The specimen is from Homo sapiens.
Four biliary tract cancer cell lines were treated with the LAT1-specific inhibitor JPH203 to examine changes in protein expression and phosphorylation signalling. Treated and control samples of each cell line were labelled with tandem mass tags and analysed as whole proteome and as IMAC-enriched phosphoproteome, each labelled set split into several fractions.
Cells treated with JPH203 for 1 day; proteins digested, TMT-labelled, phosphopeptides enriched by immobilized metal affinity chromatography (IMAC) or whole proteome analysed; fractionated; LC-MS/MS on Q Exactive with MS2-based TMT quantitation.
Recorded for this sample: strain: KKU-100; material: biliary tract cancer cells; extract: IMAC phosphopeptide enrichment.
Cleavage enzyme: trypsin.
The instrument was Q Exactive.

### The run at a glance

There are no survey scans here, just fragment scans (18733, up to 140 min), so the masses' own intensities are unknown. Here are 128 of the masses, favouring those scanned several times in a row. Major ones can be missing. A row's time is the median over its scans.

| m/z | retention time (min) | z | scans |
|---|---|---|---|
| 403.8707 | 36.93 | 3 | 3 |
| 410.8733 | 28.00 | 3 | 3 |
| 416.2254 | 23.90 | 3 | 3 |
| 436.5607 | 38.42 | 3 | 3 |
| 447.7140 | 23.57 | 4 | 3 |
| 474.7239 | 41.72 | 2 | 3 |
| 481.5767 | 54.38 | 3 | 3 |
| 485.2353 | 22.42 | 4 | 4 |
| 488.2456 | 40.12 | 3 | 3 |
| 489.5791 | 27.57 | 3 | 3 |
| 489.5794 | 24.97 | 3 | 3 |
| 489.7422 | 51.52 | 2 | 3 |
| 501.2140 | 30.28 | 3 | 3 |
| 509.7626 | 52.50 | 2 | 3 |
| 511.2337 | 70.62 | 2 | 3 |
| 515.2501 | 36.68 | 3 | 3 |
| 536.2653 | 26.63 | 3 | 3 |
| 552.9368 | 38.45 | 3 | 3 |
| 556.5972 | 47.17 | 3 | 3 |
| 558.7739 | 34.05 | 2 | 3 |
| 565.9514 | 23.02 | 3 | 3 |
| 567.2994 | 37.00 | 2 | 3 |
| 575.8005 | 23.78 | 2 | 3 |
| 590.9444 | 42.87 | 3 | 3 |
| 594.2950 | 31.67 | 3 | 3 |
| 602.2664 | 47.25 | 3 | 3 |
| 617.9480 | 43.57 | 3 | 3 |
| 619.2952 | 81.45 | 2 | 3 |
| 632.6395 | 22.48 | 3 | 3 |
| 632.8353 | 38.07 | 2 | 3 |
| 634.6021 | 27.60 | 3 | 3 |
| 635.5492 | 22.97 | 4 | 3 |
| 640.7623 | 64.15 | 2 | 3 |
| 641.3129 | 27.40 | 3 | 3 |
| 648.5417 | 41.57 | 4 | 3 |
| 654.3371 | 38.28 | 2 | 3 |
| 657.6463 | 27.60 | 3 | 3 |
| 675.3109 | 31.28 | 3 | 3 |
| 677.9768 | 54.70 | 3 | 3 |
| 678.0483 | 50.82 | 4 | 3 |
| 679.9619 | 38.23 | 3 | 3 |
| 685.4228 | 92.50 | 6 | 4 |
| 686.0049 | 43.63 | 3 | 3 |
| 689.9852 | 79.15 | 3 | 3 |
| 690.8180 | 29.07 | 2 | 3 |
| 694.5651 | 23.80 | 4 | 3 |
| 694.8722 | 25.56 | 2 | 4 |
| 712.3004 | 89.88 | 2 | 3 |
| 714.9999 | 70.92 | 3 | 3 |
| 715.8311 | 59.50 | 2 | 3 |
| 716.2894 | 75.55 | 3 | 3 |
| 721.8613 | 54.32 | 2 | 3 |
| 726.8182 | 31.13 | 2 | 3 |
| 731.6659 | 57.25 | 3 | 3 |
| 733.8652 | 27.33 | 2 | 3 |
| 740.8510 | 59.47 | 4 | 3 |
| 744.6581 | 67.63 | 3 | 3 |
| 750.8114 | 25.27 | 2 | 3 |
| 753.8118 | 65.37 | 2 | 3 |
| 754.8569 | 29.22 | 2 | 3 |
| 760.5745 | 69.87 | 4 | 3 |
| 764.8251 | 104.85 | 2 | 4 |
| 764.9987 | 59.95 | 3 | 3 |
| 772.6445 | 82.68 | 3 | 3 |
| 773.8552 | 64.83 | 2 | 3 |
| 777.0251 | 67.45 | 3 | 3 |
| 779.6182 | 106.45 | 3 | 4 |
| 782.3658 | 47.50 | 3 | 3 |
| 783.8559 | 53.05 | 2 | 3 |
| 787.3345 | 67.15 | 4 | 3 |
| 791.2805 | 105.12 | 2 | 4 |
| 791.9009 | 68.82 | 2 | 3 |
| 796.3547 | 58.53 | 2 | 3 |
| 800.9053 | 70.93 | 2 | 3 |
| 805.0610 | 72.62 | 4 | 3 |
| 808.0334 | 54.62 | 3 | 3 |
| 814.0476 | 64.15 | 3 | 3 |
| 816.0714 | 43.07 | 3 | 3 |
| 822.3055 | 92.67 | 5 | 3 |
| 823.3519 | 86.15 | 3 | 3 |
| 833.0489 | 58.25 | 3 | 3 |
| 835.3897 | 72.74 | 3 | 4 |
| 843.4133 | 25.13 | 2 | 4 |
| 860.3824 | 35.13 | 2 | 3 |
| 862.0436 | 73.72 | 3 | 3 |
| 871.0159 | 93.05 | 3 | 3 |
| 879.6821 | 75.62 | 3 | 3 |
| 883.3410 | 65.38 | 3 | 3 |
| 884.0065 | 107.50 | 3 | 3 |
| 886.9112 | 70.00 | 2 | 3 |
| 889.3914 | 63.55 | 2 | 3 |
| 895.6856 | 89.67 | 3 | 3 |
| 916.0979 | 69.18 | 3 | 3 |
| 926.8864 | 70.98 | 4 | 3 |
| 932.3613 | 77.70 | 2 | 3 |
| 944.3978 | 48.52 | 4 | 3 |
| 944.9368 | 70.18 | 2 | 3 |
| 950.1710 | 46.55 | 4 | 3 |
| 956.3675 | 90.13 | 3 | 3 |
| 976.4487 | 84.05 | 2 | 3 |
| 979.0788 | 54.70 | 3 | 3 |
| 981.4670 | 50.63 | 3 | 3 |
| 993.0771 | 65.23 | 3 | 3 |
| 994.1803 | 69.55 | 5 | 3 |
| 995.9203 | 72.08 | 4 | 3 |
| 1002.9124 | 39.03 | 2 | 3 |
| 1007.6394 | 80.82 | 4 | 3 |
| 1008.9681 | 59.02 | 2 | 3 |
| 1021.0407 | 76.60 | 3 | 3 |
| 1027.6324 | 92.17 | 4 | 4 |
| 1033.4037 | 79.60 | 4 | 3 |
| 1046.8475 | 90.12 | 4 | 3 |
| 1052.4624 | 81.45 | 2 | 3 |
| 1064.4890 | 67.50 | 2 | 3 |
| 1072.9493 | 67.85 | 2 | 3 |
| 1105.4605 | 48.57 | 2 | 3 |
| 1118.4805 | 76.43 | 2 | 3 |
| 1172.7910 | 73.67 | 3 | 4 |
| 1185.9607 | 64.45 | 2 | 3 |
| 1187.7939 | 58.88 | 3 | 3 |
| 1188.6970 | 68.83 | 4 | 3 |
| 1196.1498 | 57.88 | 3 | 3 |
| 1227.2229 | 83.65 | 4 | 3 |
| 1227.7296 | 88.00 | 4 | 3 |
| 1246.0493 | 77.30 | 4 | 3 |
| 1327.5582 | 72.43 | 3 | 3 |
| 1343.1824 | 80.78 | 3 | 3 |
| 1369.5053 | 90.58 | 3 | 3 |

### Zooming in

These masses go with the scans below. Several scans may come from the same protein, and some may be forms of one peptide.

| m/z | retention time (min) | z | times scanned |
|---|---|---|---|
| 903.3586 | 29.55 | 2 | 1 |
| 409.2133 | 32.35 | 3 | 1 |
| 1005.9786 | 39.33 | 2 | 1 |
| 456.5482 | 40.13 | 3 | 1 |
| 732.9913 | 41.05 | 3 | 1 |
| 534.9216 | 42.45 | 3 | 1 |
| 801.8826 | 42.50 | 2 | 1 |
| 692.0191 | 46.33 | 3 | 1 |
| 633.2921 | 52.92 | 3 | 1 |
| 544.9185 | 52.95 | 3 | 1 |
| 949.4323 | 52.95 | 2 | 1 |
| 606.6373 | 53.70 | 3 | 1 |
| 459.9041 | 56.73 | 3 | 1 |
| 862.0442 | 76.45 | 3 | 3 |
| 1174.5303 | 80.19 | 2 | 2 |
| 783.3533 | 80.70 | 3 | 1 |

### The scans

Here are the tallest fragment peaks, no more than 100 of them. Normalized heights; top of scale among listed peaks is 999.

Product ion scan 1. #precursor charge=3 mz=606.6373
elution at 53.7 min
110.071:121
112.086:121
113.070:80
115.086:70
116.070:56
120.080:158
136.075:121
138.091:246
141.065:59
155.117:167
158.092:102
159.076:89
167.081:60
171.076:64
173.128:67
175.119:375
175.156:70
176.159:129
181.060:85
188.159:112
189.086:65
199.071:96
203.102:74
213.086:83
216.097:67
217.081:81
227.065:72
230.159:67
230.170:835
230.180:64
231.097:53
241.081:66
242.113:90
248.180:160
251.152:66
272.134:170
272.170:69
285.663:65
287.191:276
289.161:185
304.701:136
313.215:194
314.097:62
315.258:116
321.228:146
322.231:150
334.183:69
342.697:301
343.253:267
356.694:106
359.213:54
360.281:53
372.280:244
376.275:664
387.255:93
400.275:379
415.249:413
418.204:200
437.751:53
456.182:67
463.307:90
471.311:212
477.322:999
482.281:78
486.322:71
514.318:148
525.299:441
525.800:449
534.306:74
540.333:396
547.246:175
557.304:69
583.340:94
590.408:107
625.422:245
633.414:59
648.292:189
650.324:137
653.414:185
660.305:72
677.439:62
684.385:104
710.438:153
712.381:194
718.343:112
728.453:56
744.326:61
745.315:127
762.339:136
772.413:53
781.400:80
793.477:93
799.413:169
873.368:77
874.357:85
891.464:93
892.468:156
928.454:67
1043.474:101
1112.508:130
Marked peaks: 230.159: y2-H2O^2, 230.170: cleaved tag, 287.191: b1, 376.275: y1, 387.255: a2, 415.249: b2, 477.322: y2, 486.322: a3, 514.318: b3, 583.340: b4-H3PO4, 590.408: y3, 677.439: y4, 712.381: b5-H3PO4, 799.413: b6-H3PO4, 928.454: b7-H3PO4, 1043.474: b8-H3PO4
Candidate peptides:
1) (tmt)-GQVS(ph)ESEDSITK(tmt) (high)

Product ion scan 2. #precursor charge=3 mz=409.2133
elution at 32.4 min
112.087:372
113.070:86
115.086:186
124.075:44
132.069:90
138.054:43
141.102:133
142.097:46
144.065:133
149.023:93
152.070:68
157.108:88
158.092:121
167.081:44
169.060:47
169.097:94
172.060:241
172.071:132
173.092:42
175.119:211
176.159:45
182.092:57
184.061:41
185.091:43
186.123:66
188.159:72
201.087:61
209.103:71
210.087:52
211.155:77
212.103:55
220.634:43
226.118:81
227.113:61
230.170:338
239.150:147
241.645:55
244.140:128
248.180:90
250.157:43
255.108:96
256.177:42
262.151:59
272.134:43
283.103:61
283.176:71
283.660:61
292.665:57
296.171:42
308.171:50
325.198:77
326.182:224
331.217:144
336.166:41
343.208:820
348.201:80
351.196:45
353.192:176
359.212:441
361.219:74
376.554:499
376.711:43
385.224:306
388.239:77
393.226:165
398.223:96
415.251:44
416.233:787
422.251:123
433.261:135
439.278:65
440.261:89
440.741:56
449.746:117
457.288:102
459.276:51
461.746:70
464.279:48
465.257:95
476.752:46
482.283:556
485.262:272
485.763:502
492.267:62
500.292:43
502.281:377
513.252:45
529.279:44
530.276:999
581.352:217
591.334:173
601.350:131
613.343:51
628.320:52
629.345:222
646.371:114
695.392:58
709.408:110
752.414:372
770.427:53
Marked peaks: 112.087: imm. R-NH3, 157.108: y1-H2O, 158.092: y1-NH3, 175.119: y1, 230.170: cleaved tag, 244.140: y2-H3PO4, 250.157: y4-H3PO4^2, 331.217: a1, 343.208: y3-H3PO4, 359.212: b1, 376.554: p-H3PO4^3, 385.224: y7-H3PO4^2, 388.239: a2, 393.226: b5^2, 398.223: b2-H2O, 416.233: b2, 502.281: a3, 513.252: b3-NH3, 530.276: b3, 601.350: a4, 629.345: b4
Candidate peptides:
1) (tmt)-EGNVRVS(ph)R (very high)

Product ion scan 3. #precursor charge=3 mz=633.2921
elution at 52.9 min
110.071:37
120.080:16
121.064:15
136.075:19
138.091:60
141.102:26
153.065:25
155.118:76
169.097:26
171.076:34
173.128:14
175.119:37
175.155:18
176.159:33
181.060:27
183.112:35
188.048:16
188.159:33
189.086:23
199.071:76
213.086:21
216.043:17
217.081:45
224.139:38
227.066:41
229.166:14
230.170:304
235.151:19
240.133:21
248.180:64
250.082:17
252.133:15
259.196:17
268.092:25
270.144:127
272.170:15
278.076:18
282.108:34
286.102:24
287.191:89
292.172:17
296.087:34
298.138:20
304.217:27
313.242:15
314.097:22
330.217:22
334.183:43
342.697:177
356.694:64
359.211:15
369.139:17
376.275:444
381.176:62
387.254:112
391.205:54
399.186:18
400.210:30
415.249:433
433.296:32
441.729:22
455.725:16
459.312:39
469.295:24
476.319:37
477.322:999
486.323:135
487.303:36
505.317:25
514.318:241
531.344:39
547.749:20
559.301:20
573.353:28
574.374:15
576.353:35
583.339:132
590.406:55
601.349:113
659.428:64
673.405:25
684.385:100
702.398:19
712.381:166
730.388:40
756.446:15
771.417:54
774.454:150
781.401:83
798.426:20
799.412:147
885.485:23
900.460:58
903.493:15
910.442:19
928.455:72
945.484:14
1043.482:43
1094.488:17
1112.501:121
Against scan 1, this peptide measures about 79.96 Da heavier. Recurring here: that scan's b1, b2, b3, y1, y2 and y3.
Marked peaks: 189.086: int. SE-CO, 199.071: int. SE-H2O, 217.081: int. SE, 230.170: cleaved tag, 259.196: a1, 287.191: b1, 330.217: y4-H3PO4^2, 376.275: y1, 387.254: a2, 415.249: b2, 459.312: y2-H2O, 477.322: y2, 486.323: a3, 514.318: b3, 573.353: a4, 583.339: b4-H2O, 590.406: y3, 601.349: b4, 659.428: y4-H3PO4, 702.398: a5, 712.381: b5-H2O, 730.388: b5, 774.454: y5-H3PO4, 799.412: b6-H3PO4, 903.493: y6-H3PO4, 928.455: b7-H3PO4, 1043.482: b8-H3PO4
Candidate peptides:
1) (tmt)-GQVSES(ph)EDS(ph)ITK(tmt) (high)
2) (tmt)-GQVS(ph)ESEDS(ph)ITK(tmt) (very low)

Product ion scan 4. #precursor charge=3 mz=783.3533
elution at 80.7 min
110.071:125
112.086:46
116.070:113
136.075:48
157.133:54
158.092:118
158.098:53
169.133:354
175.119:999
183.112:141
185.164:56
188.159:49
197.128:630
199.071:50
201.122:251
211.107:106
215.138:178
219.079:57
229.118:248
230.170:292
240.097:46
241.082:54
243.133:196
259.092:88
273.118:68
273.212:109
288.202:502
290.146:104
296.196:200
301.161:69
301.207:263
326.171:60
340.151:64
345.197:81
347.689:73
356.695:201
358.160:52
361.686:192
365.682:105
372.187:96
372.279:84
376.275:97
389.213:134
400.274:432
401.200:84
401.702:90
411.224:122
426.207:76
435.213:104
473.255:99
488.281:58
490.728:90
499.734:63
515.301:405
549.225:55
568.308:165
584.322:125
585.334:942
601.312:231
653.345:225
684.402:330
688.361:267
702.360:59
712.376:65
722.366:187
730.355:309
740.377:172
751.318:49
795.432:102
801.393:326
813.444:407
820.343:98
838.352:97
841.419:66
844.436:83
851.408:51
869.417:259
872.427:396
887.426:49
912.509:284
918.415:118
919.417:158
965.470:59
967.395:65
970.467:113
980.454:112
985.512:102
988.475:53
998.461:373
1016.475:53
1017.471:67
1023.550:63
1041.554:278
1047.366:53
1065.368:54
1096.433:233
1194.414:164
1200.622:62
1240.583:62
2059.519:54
Marked peaks: 112.086: imm. R-NH3, 158.092: y1-NH3, 175.119: y1, 230.170: cleaved tag, 273.118: y2-NH3, 273.212: a1, 290.146: y2, 296.196: int. VPV, 301.207: b1, 326.171: int. EVP, 340.151: int. EVE-H2O, 358.160: int. EVE, 372.187: y3-NH3, 372.279: a2, 389.213: y3, 400.274: b2, 411.224: int. PVVD, 488.281: y4, 515.301: b3, 568.308: y5-NH3, 584.322: b4-H3PO4, 585.334: y5, 684.402: y6, 751.318: b5-H3PO4, 795.432: y7-H2O, 813.444: y7, 838.352: b6-H3PO4, 912.509: y8, 967.395: b7-H3PO4, 1023.550: y9-H2O, 1041.554: y9, 1047.366: b7-H2O, 1065.368: b7, 1096.433: b8-H3PO4, 1194.414: b8
Candidate peptides:
1) (tmt)-AVDS(ph)S(ph)SEEIEVEVPVVDR (high)
2) (tmt)-AVDS(ph)SS(ph)EEIEVEVPVVDR (very low)

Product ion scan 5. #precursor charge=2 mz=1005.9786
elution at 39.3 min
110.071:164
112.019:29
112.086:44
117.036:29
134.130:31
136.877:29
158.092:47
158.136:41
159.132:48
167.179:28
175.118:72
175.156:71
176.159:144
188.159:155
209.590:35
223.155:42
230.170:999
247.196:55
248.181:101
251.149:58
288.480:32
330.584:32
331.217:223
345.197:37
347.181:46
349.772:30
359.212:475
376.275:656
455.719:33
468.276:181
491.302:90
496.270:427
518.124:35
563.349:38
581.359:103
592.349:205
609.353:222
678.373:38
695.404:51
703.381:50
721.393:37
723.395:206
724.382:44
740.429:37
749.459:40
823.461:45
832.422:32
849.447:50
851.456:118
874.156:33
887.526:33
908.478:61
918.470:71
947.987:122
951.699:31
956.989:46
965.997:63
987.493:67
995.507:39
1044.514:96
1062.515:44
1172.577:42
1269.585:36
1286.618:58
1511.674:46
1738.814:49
Marked peaks: 110.071: imm. H, 223.155: int. HL-CO, 230.170: cleaved tag, 251.149: int. HL, 331.217: a1, 359.212: b1, 376.275: y1, 468.276: a2, 491.302: y2, 496.270: b2, 581.359: a3, 592.349: y3, 609.353: b3, 695.404: a4, 703.381: y4-H2O, 721.393: y4, 723.395: b4, 823.461: a5, 832.422: y5-NH3, 849.447: y5, 851.456: b5, 908.478: b6, 918.470: y6-H3PO4, 956.989: p-H3PO4^2, 995.507: b7, 1062.515: y8-H3PO4
Candidate peptides:
1) (tmt)-EHLNQGSS(ph)QETDK(tmt) (very high)

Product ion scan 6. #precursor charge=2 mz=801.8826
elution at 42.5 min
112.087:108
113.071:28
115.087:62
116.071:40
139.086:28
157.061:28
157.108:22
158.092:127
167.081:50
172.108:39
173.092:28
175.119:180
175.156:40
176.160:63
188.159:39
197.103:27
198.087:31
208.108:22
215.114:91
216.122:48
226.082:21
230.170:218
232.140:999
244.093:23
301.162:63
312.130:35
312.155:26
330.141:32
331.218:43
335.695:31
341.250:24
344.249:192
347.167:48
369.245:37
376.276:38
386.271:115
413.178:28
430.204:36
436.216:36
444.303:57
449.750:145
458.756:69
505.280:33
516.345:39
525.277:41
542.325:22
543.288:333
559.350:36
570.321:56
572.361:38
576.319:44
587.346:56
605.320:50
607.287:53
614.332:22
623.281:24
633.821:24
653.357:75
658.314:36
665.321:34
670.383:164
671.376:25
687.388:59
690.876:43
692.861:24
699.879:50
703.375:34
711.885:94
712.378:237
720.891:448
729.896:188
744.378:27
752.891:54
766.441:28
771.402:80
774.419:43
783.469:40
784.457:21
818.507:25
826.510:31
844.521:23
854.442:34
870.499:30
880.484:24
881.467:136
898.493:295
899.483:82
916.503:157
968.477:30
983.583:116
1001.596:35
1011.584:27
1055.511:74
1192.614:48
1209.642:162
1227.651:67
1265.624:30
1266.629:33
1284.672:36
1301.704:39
Marked peaks: 112.087: imm. R-NH3, 157.108: y1-H2O, 158.092: y1-NH3, 175.119: y1, 215.114: y2-NH3, 230.170: cleaved tag, 232.140: y2, 330.141: y3-NH3, 347.167: y3, 386.271: b1, 430.204: y4-CH4SO, 449.750: b6-H3PO4^2, 543.288: y5-CH4SO, 559.350: a3, 570.321: b3-NH3, 587.346: b3, 607.287: y5, 658.314: y6-CH4SO, 670.383: b4-H3PO4, 752.891: p-H3PO4^2, 771.402: y7-CH4SO, 783.469: b5-H3PO4, 898.493: b6-H3PO4, 1011.584: b7-H3PO4
Candidate peptides:
1) (tmt)-RSNT(ph)LDIM(ox)DGR (very high)

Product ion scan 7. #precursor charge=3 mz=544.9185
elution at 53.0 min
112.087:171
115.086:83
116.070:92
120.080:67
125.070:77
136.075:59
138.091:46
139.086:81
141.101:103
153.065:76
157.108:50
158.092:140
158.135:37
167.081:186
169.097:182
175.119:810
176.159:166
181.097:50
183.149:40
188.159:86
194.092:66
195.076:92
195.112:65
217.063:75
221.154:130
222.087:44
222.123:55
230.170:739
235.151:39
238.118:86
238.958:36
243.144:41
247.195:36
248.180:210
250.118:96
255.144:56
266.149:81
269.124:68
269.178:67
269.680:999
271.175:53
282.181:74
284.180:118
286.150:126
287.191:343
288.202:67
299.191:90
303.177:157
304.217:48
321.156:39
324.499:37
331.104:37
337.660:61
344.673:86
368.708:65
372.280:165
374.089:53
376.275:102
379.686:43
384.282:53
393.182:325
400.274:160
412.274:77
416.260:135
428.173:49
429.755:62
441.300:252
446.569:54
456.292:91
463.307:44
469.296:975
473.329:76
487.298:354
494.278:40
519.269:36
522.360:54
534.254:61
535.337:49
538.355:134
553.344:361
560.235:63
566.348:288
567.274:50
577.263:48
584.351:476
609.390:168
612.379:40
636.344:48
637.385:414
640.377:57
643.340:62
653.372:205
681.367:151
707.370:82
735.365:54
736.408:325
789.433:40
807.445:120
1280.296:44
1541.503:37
Marked peaks: 112.087: imm. R-NH3, 157.108: y1-H2O, 158.092: y1-NH3, 175.119: y1, 230.170: cleaved tag, 282.181: int. PAL, 286.150: y2-NH3, 287.191: b1, 303.177: y2, 372.280: a2, 400.274: b2, 416.260: y3, 469.296: b3-H3PO4, 487.298: y4, 566.348: b4-H3PO4, 567.274: b3, 584.351: y5, 637.385: b5-H3PO4, 653.372: y6-H3PO4, 707.370: a5, 735.365: b5
Candidate peptides:
1) (tmt)-GLS(ph)PAM(ox)S(ph)PALQR (very high)

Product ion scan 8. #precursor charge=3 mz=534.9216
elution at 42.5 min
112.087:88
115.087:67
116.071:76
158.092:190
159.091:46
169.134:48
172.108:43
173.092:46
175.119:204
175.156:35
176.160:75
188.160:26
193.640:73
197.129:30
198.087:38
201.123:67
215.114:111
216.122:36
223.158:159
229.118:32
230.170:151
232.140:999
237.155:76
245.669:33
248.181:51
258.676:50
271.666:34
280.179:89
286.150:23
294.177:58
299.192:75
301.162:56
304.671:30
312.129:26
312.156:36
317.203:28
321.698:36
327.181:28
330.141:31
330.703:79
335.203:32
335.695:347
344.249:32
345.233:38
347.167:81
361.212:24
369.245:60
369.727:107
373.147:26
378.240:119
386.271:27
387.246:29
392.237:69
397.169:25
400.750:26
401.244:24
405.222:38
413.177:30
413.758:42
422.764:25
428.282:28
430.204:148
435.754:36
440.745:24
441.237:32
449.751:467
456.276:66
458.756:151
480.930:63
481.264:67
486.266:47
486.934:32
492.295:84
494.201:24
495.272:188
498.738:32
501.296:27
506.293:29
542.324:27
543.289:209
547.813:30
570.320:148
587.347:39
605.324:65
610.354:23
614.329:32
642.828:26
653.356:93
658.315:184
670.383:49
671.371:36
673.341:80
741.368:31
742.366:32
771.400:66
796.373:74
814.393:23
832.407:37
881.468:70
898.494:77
Same neutral mass as scan 6, in a different charge state and at about the same time. Shared peaks include scan 6's b1, b3, y1, y2 and y3.
Marked peaks: 112.087: imm. R-NH3, 158.092: y1-NH3, 175.119: y1, 193.640: b1^2, 201.123: int. LD-CO, 215.114: y2-NH3, 229.118: int. LD, 230.170: cleaved tag, 232.140: y2, 237.155: b2^2, 294.177: b3^2, 330.141: y3-NH3, 335.695: b4-H3PO4^2, 347.167: y3, 386.271: b1, 392.237: b5-H3PO4^2, 430.204: y4-CH4SO, 449.751: b6-H3PO4^2, 456.276: b2-NH3, 494.201: y4, 498.738: b6^2, 506.293: b7-H3PO4^2, 543.289: y5-CH4SO, 570.320: b3-NH3, 587.347: b3, 658.315: y6-CH4SO, 670.383: b4-H3PO4, 771.400: y7-CH4SO, 898.494: b6-H3PO4
Candidate peptides:
1) (tmt)-RSNT(ph)LDIM(ox)DGR (very high)

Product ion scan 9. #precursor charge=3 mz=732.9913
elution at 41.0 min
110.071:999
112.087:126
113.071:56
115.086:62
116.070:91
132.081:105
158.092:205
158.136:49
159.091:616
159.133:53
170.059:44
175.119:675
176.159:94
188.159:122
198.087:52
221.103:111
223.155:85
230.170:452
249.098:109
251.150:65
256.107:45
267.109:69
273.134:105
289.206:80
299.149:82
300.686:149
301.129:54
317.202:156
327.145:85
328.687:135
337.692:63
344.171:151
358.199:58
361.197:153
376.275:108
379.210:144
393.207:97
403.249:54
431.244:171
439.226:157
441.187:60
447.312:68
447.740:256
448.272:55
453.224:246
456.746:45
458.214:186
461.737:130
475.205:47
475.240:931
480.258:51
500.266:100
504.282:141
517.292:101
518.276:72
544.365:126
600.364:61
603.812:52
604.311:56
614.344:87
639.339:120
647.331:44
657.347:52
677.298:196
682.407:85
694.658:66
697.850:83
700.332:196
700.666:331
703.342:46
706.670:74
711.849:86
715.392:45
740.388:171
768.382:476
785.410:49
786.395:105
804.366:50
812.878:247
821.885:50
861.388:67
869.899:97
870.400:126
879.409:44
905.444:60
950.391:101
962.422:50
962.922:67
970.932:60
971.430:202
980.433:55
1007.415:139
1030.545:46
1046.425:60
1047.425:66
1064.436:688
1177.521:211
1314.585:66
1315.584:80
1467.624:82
Marked peaks: 110.071: imm. H, 112.087: imm. R-NH3, 158.092: y1-NH3, 159.091: imm. W, 175.119: y1, 223.155: int. HL-CO, 230.170: cleaved tag, 249.098: int. EH-H2O, 251.150: int. HL, 267.109: int. EH, 273.134: int. NW-CO, 289.206: a1, 301.129: int. NW, 317.202: b1, 328.687: b4-H3PO4^2, 344.171: y2-NH3, 361.197: y2, 393.207: b5-H3PO4^2, 403.249: a2, 431.244: b2, 458.214: y3-NH3, 461.737: b6-H3PO4^2, 475.240: y3, 500.266: b3-H3PO4, 518.276: b7-H3PO4^2, 603.812: b10-H3PO4^2, 604.311: b10-H3PO4^2 iso1, 647.331: b11-H3PO4^2, 677.298: y5, 700.332: p-H3PO4^3, 700.666: p-H3PO4^3 iso1, 711.849: b12-H3PO4^2, 785.410: b5-H3PO4, 812.878: b14-H3PO4^2, 869.899: b15-H3PO4^2, 870.400: b15-H3PO4^2 iso1, 950.391: y8, 1007.415: y9, 1046.425: y10-H2O, 1047.425: y10-H2O iso1, 1064.436: y10, 1177.521: y11, 1314.585: y12, 1315.584: y12 iso1
Candidate peptides:
1) (tmt)-SNS(ph)REHLGGGSESDNWR (very high)

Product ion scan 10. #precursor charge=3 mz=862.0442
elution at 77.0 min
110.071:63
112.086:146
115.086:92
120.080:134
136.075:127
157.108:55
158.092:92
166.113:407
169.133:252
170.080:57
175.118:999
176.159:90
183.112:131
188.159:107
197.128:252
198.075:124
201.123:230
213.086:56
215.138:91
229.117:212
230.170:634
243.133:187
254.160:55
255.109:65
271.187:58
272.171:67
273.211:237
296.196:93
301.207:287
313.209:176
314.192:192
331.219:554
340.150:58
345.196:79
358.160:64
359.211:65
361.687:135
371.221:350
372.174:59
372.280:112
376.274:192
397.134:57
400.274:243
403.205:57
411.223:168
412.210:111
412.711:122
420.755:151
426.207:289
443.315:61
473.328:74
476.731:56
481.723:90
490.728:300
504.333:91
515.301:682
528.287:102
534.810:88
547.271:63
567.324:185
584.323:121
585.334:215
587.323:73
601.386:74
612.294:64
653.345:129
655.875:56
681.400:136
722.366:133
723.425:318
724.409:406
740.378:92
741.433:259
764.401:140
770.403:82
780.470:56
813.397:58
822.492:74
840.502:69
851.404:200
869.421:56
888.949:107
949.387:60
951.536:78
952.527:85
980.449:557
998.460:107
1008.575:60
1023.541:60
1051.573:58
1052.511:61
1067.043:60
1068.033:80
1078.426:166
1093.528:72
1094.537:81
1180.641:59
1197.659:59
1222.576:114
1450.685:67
Against scan 4, the neutral mass is about 236.07 Da heavier. Recurring here: that scan's b1, b2, b3 and y1.
Marked peaks: 112.086: imm. R-NH3, 157.108: y1-H2O, 158.092: y1-NH3, 166.113: y2^2, 169.133: int. VP-CO, 175.118: y1, 197.128: int. VP, 201.123: int. EV-CO, 215.138: int. EI-CO, 229.117: int. EV, 230.170: cleaved tag, 243.133: int. EI, 273.211: a1, 296.196: int. VPV, 301.207: b1, 313.209: y2-H2O, 314.192: y2-NH3, 331.219: y2, 340.150: int. EVE-H2O, 358.160: int. EVE, 371.221: y6^2, 372.174: int. EEI, 372.280: a2, 400.274: b2, 411.223: int. PVVD, 420.755: y7^2, 515.301: b3, 528.287: y4-NH3, 534.810: y9^2, 567.324: int. PVVDR, 584.323: b4-H3PO4, 655.875: y11^2, 723.425: y6-H2O, 724.409: y6-NH3, 741.433: y6, 822.492: y7-H2O, 840.502: y7, 951.536: y8-H2O, 1197.659: y10
Candidate peptides:
1) (tmt)-AVDS(ph)S(ph)S(ph)EEIEVEVPVVDRR (high)

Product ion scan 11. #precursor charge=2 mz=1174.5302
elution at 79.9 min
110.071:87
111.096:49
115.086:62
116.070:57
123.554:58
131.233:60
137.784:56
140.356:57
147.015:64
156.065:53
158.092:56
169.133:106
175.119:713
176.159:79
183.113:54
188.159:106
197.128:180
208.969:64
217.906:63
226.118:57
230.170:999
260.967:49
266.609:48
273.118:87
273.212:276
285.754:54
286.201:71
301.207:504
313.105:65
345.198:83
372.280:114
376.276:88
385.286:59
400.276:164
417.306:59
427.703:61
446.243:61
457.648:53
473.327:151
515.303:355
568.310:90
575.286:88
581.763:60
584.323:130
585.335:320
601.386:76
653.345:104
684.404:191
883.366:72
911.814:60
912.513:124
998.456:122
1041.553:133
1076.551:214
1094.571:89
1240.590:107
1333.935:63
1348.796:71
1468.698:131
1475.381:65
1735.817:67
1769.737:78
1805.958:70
Marked peaks: 158.092: y1-NH3, 169.133: int. VP-CO, 175.119: y1, 197.128: int. VP, 230.170: cleaved tag, 273.118: y2-NH3, 273.212: a1, 301.207: b1, 372.280: a2, 400.276: b2, 515.303: b3, 568.310: y5-NH3, 584.323: b4-H3PO4, 585.335: y5, 684.404: y6, 912.513: y8, 1041.553: y9
Candidate peptides:
1) (tmt)-AVDS(ph)S(ph)SEEIEVEVPVVDR (low)
2) (tmt)-AVDS(ph)SS(ph)EEIEVEVPVVDR (low)
3) (tmt)-AVDSS(ph)S(ph)EEIEVEVPVVDR (very low)

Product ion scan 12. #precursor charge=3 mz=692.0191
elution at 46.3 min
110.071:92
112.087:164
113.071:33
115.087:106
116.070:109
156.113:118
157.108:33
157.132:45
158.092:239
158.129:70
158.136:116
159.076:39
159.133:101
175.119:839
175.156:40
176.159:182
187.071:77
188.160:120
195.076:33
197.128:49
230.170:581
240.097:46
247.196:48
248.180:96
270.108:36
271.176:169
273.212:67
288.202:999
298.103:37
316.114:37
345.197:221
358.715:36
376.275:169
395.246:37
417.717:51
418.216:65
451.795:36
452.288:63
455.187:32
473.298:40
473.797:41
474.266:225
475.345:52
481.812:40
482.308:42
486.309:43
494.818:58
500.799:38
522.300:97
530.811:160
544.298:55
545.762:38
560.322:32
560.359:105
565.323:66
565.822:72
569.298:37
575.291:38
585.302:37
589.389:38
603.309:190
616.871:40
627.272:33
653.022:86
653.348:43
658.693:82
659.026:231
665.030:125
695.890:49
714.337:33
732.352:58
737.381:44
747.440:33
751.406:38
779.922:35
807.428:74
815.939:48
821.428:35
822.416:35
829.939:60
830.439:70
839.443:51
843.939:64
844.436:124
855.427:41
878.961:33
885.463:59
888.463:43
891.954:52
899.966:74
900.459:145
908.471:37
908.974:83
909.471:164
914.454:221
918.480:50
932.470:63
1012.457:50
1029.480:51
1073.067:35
Marked peaks: 112.087: imm. R-NH3, 157.108: y1-H2O, 158.092: y1-NH3, 159.076: int. EG-CO, 175.119: y1, 187.071: int. EG, 230.170: cleaved tag, 271.176: y2-NH3, 288.202: y2, 298.103: int. EEG-H2O, 316.114: int. EEG, 345.197: b1, 395.246: b3^2, 473.298: b4^2, 473.797: b4^2 iso1, 474.266: y4, 522.300: b5-NH3^2, 530.811: b5^2, 565.323: b6-H3PO4^2, 565.822: b6-H3PO4^2 iso1, 585.302: y5-H2O, 603.309: y5, 658.693: p-H3PO4^3, 659.026: p-H3PO4^3 iso1, 714.337: y6-H2O, 732.352: y6, 843.939: b11-H3PO4^2, 844.436: b11-H3PO4^2 iso1, 855.427: y12-H2O^2, 914.454: y8-H3PO4, 1029.480: y9-H3PO4
Candidate peptides:
1) (tmt)-DSK(tmt)RDS(ph)LEEGELR via the M+2 peak (very high)

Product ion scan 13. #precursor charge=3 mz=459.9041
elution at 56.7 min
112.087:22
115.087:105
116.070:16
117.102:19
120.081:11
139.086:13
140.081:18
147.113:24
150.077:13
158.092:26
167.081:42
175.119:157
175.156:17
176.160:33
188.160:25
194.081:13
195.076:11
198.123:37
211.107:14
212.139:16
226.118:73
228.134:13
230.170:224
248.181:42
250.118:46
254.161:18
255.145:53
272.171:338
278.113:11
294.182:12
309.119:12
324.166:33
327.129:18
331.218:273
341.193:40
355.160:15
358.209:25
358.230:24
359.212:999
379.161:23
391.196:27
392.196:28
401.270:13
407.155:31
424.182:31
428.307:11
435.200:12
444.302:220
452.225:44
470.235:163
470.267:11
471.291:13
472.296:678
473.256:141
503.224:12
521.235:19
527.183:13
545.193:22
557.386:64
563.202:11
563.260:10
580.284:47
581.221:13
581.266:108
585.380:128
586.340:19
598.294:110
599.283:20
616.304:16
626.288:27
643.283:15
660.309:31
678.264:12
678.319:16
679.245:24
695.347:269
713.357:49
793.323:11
Marked peaks: 112.087: imm. R-NH3, 158.092: y1-NH3, 175.119: y1, 198.123: int. PQ-CO, 226.118: int. PQ, 230.170: cleaved tag, 254.161: y2-H2O, 255.145: y2-NH3, 272.171: y2, 331.218: a1, 341.193: y3-H3PO4, 355.160: int. PQE, 359.212: b1, 444.302: a2, 470.235: y4-H3PO4, 472.296: b2, 557.386: a3, 585.380: b3, 598.294: y5-H3PO4, 678.264: y5-H2O, 679.245: y5-NH3, 695.347: y6-H3PO4, 793.323: y6
Candidate peptides:
1) (tmt)-ELIPQES(ph)PR (very high)

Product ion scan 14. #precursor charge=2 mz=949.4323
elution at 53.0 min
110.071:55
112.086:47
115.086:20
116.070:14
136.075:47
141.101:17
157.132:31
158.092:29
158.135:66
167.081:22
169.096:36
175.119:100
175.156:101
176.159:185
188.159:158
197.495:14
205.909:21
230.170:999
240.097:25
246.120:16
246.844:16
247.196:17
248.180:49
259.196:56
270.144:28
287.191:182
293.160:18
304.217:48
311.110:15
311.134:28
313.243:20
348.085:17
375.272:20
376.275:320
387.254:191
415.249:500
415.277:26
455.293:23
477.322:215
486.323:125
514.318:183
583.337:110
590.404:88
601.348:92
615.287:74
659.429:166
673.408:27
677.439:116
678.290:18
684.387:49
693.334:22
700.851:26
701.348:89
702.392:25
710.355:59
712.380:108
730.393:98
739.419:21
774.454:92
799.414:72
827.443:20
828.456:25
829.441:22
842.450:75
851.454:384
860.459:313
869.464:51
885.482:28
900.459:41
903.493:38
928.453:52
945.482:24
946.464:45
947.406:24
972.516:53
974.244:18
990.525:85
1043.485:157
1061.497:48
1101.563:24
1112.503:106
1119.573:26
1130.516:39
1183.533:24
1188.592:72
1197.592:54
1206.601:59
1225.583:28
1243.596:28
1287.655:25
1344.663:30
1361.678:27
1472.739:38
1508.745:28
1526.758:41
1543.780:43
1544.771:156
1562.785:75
The same neutral mass as scan 3, in a different charge state and at about the same time. Shared peaks include scan 3's b1, b2, b3, b4, b5, y1, y2 and y3.
Marked peaks: 230.170: cleaved tag, 259.196: a1, 287.191: b1, 376.275: y1, 387.254: a2, 415.249: b2, 477.322: y2, 486.323: a3, 514.318: b3, 583.337: b4-H2O, 590.404: y3, 601.348: b4, 659.429: y4-H3PO4, 702.392: a5, 712.380: b5-H2O, 730.393: b5, 774.454: y5-H3PO4, 799.414: b6-H3PO4, 903.493: y6-H3PO4, 928.453: b7-H3PO4, 1043.485: b8-H3PO4
Candidate peptides:
1) (tmt)-GQVSES(ph)EDS(ph)ITK(tmt) (low)
2) (tmt)-GQVS(ph)ESEDS(ph)ITK(tmt) (low)

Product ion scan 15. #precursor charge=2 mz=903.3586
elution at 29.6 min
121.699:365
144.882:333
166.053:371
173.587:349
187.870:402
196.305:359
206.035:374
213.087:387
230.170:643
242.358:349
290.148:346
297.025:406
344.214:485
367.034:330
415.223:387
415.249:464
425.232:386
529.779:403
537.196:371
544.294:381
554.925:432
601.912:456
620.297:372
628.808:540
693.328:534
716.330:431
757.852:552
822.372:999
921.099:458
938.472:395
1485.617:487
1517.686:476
Marked peaks: 166.053: y1, 230.170: cleaved tag, 344.214: b1, 415.249: b2, 544.294: b3
Candidate peptides:
1) (tmt)-NAEREQES(ph)EEEM(ox) (high)

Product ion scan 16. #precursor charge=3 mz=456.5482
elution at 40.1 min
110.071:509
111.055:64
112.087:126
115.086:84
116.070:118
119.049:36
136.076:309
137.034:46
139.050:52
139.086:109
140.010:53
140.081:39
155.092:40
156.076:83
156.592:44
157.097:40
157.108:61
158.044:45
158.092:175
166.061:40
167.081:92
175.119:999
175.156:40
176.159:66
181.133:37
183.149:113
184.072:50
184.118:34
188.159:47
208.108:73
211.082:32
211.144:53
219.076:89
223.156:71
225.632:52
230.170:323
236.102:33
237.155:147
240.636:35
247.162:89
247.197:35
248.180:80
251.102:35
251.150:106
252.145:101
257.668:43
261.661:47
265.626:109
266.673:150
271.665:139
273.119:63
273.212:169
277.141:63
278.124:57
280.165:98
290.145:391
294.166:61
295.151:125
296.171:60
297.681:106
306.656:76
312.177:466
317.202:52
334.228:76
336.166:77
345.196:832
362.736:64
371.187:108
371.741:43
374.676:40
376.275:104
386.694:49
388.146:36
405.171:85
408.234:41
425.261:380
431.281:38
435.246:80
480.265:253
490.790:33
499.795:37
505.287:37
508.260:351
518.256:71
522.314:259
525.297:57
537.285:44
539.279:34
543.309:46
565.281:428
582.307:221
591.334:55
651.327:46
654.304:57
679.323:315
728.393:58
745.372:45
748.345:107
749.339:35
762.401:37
Marked peaks: 110.071: imm. H, 112.087: imm. R-NH3, 136.076: imm. Y, 156.592: y2^2, 157.108: y1-H2O, 158.092: y1-NH3, 175.119: y1, 183.149: int. PL-CO, 211.144: int. PL, 223.156: int. LH-CO, 230.170: cleaved tag, 251.150: int. LH, 261.661: y4^2, 294.166: y2-H2O, 295.151: y2-NH3, 296.171: y5-H3PO4^2, 312.177: y2, 317.202: a1, 345.196: b1, 408.234: y3-NH3, 425.261: y3, 480.265: a2, 505.287: y4-NH3, 508.260: b2, 522.314: y4, 537.285: a3, 565.281: b3, 591.334: y5-H3PO4, 651.327: a4, 679.323: b4, 748.345: b5-H3PO4, 762.401: y7-H3PO4
Candidate peptides:
1) (tmt)-DYGNS(ph)PLHR (very high)

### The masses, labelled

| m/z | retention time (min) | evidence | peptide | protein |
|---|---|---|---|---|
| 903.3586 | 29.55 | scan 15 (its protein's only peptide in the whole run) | (tmt)-NAEREQES(ph)EEEM(ox) | TMEM45A (rests on one peptide) |
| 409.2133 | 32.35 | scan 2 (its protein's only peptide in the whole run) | (tmt)-EGNVRVS(ph)R | GNB2 (or a close relative) (rests on one peptide) |
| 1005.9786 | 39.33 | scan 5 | (tmt)-EHLNQGSS(ph)QETDK(tmt) | SCG2 |
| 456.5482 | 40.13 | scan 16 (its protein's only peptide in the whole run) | (tmt)-DYGNS(ph)PLHR | PTBP1 (rests on one peptide) |
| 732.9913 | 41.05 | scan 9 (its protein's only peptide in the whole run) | (tmt)-SNS(ph)REHLGGGSESDNWR | BICC1 (rests on one peptide) |
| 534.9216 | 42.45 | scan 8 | (tmt)-RSNT(ph)LDIM(ox)DGR | FRYL |
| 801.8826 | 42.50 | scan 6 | (tmt)-RSNT(ph)LDIM(ox)DGR | FRYL |
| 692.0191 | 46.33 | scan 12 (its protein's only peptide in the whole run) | (tmt)-DSK(tmt)RDS(ph)LEEGELR via the M+2 peak | CDK11B (or a close relative) (rests on one peptide) |
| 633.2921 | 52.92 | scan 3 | (tmt)-GQVSES(ph)EDS(ph)ITK(tmt) (site uncertain) | KIF4A |
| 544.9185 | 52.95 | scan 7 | (tmt)-GLS(ph)PAM(ox)S(ph)PALQR | ESS2 |
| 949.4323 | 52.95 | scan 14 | (tmt)-GQVSES(ph)EDS(ph)ITK(tmt) (site uncertain) | KIF4A |
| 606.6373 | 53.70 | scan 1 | (tmt)-GQVS(ph)ESEDSITK(tmt) | KIF4A |
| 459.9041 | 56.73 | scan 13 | (tmt)-ELIPQES(ph)PR | ESS2 |
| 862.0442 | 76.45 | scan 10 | (tmt)-AVDS(ph)S(ph)S(ph)EEIEVEVPVVDRR | FAM169A |
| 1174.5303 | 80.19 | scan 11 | (tmt)-AVDS(ph)S(ph)SEEIEVEVPVVDR (site uncertain) | FAM169A |
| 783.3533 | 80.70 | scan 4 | (tmt)-AVDS(ph)S(ph)SEEIEVEVPVVDR (site uncertain) | FAM169A |

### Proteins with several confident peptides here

- Scans 4, 10 and 11: 2 peptides of Soluble lamin-associated protein of 75 kDa (FAM169A, Q9Y6X4). These scans cover residues 632-650 of its 670 residues.
- Scans 7 and 13: 2 peptides of Splicing factor ESS-2 homolog (ESS2, Q96DF8). These scans cover residues 286-294 and 389-400 of its 476 residues.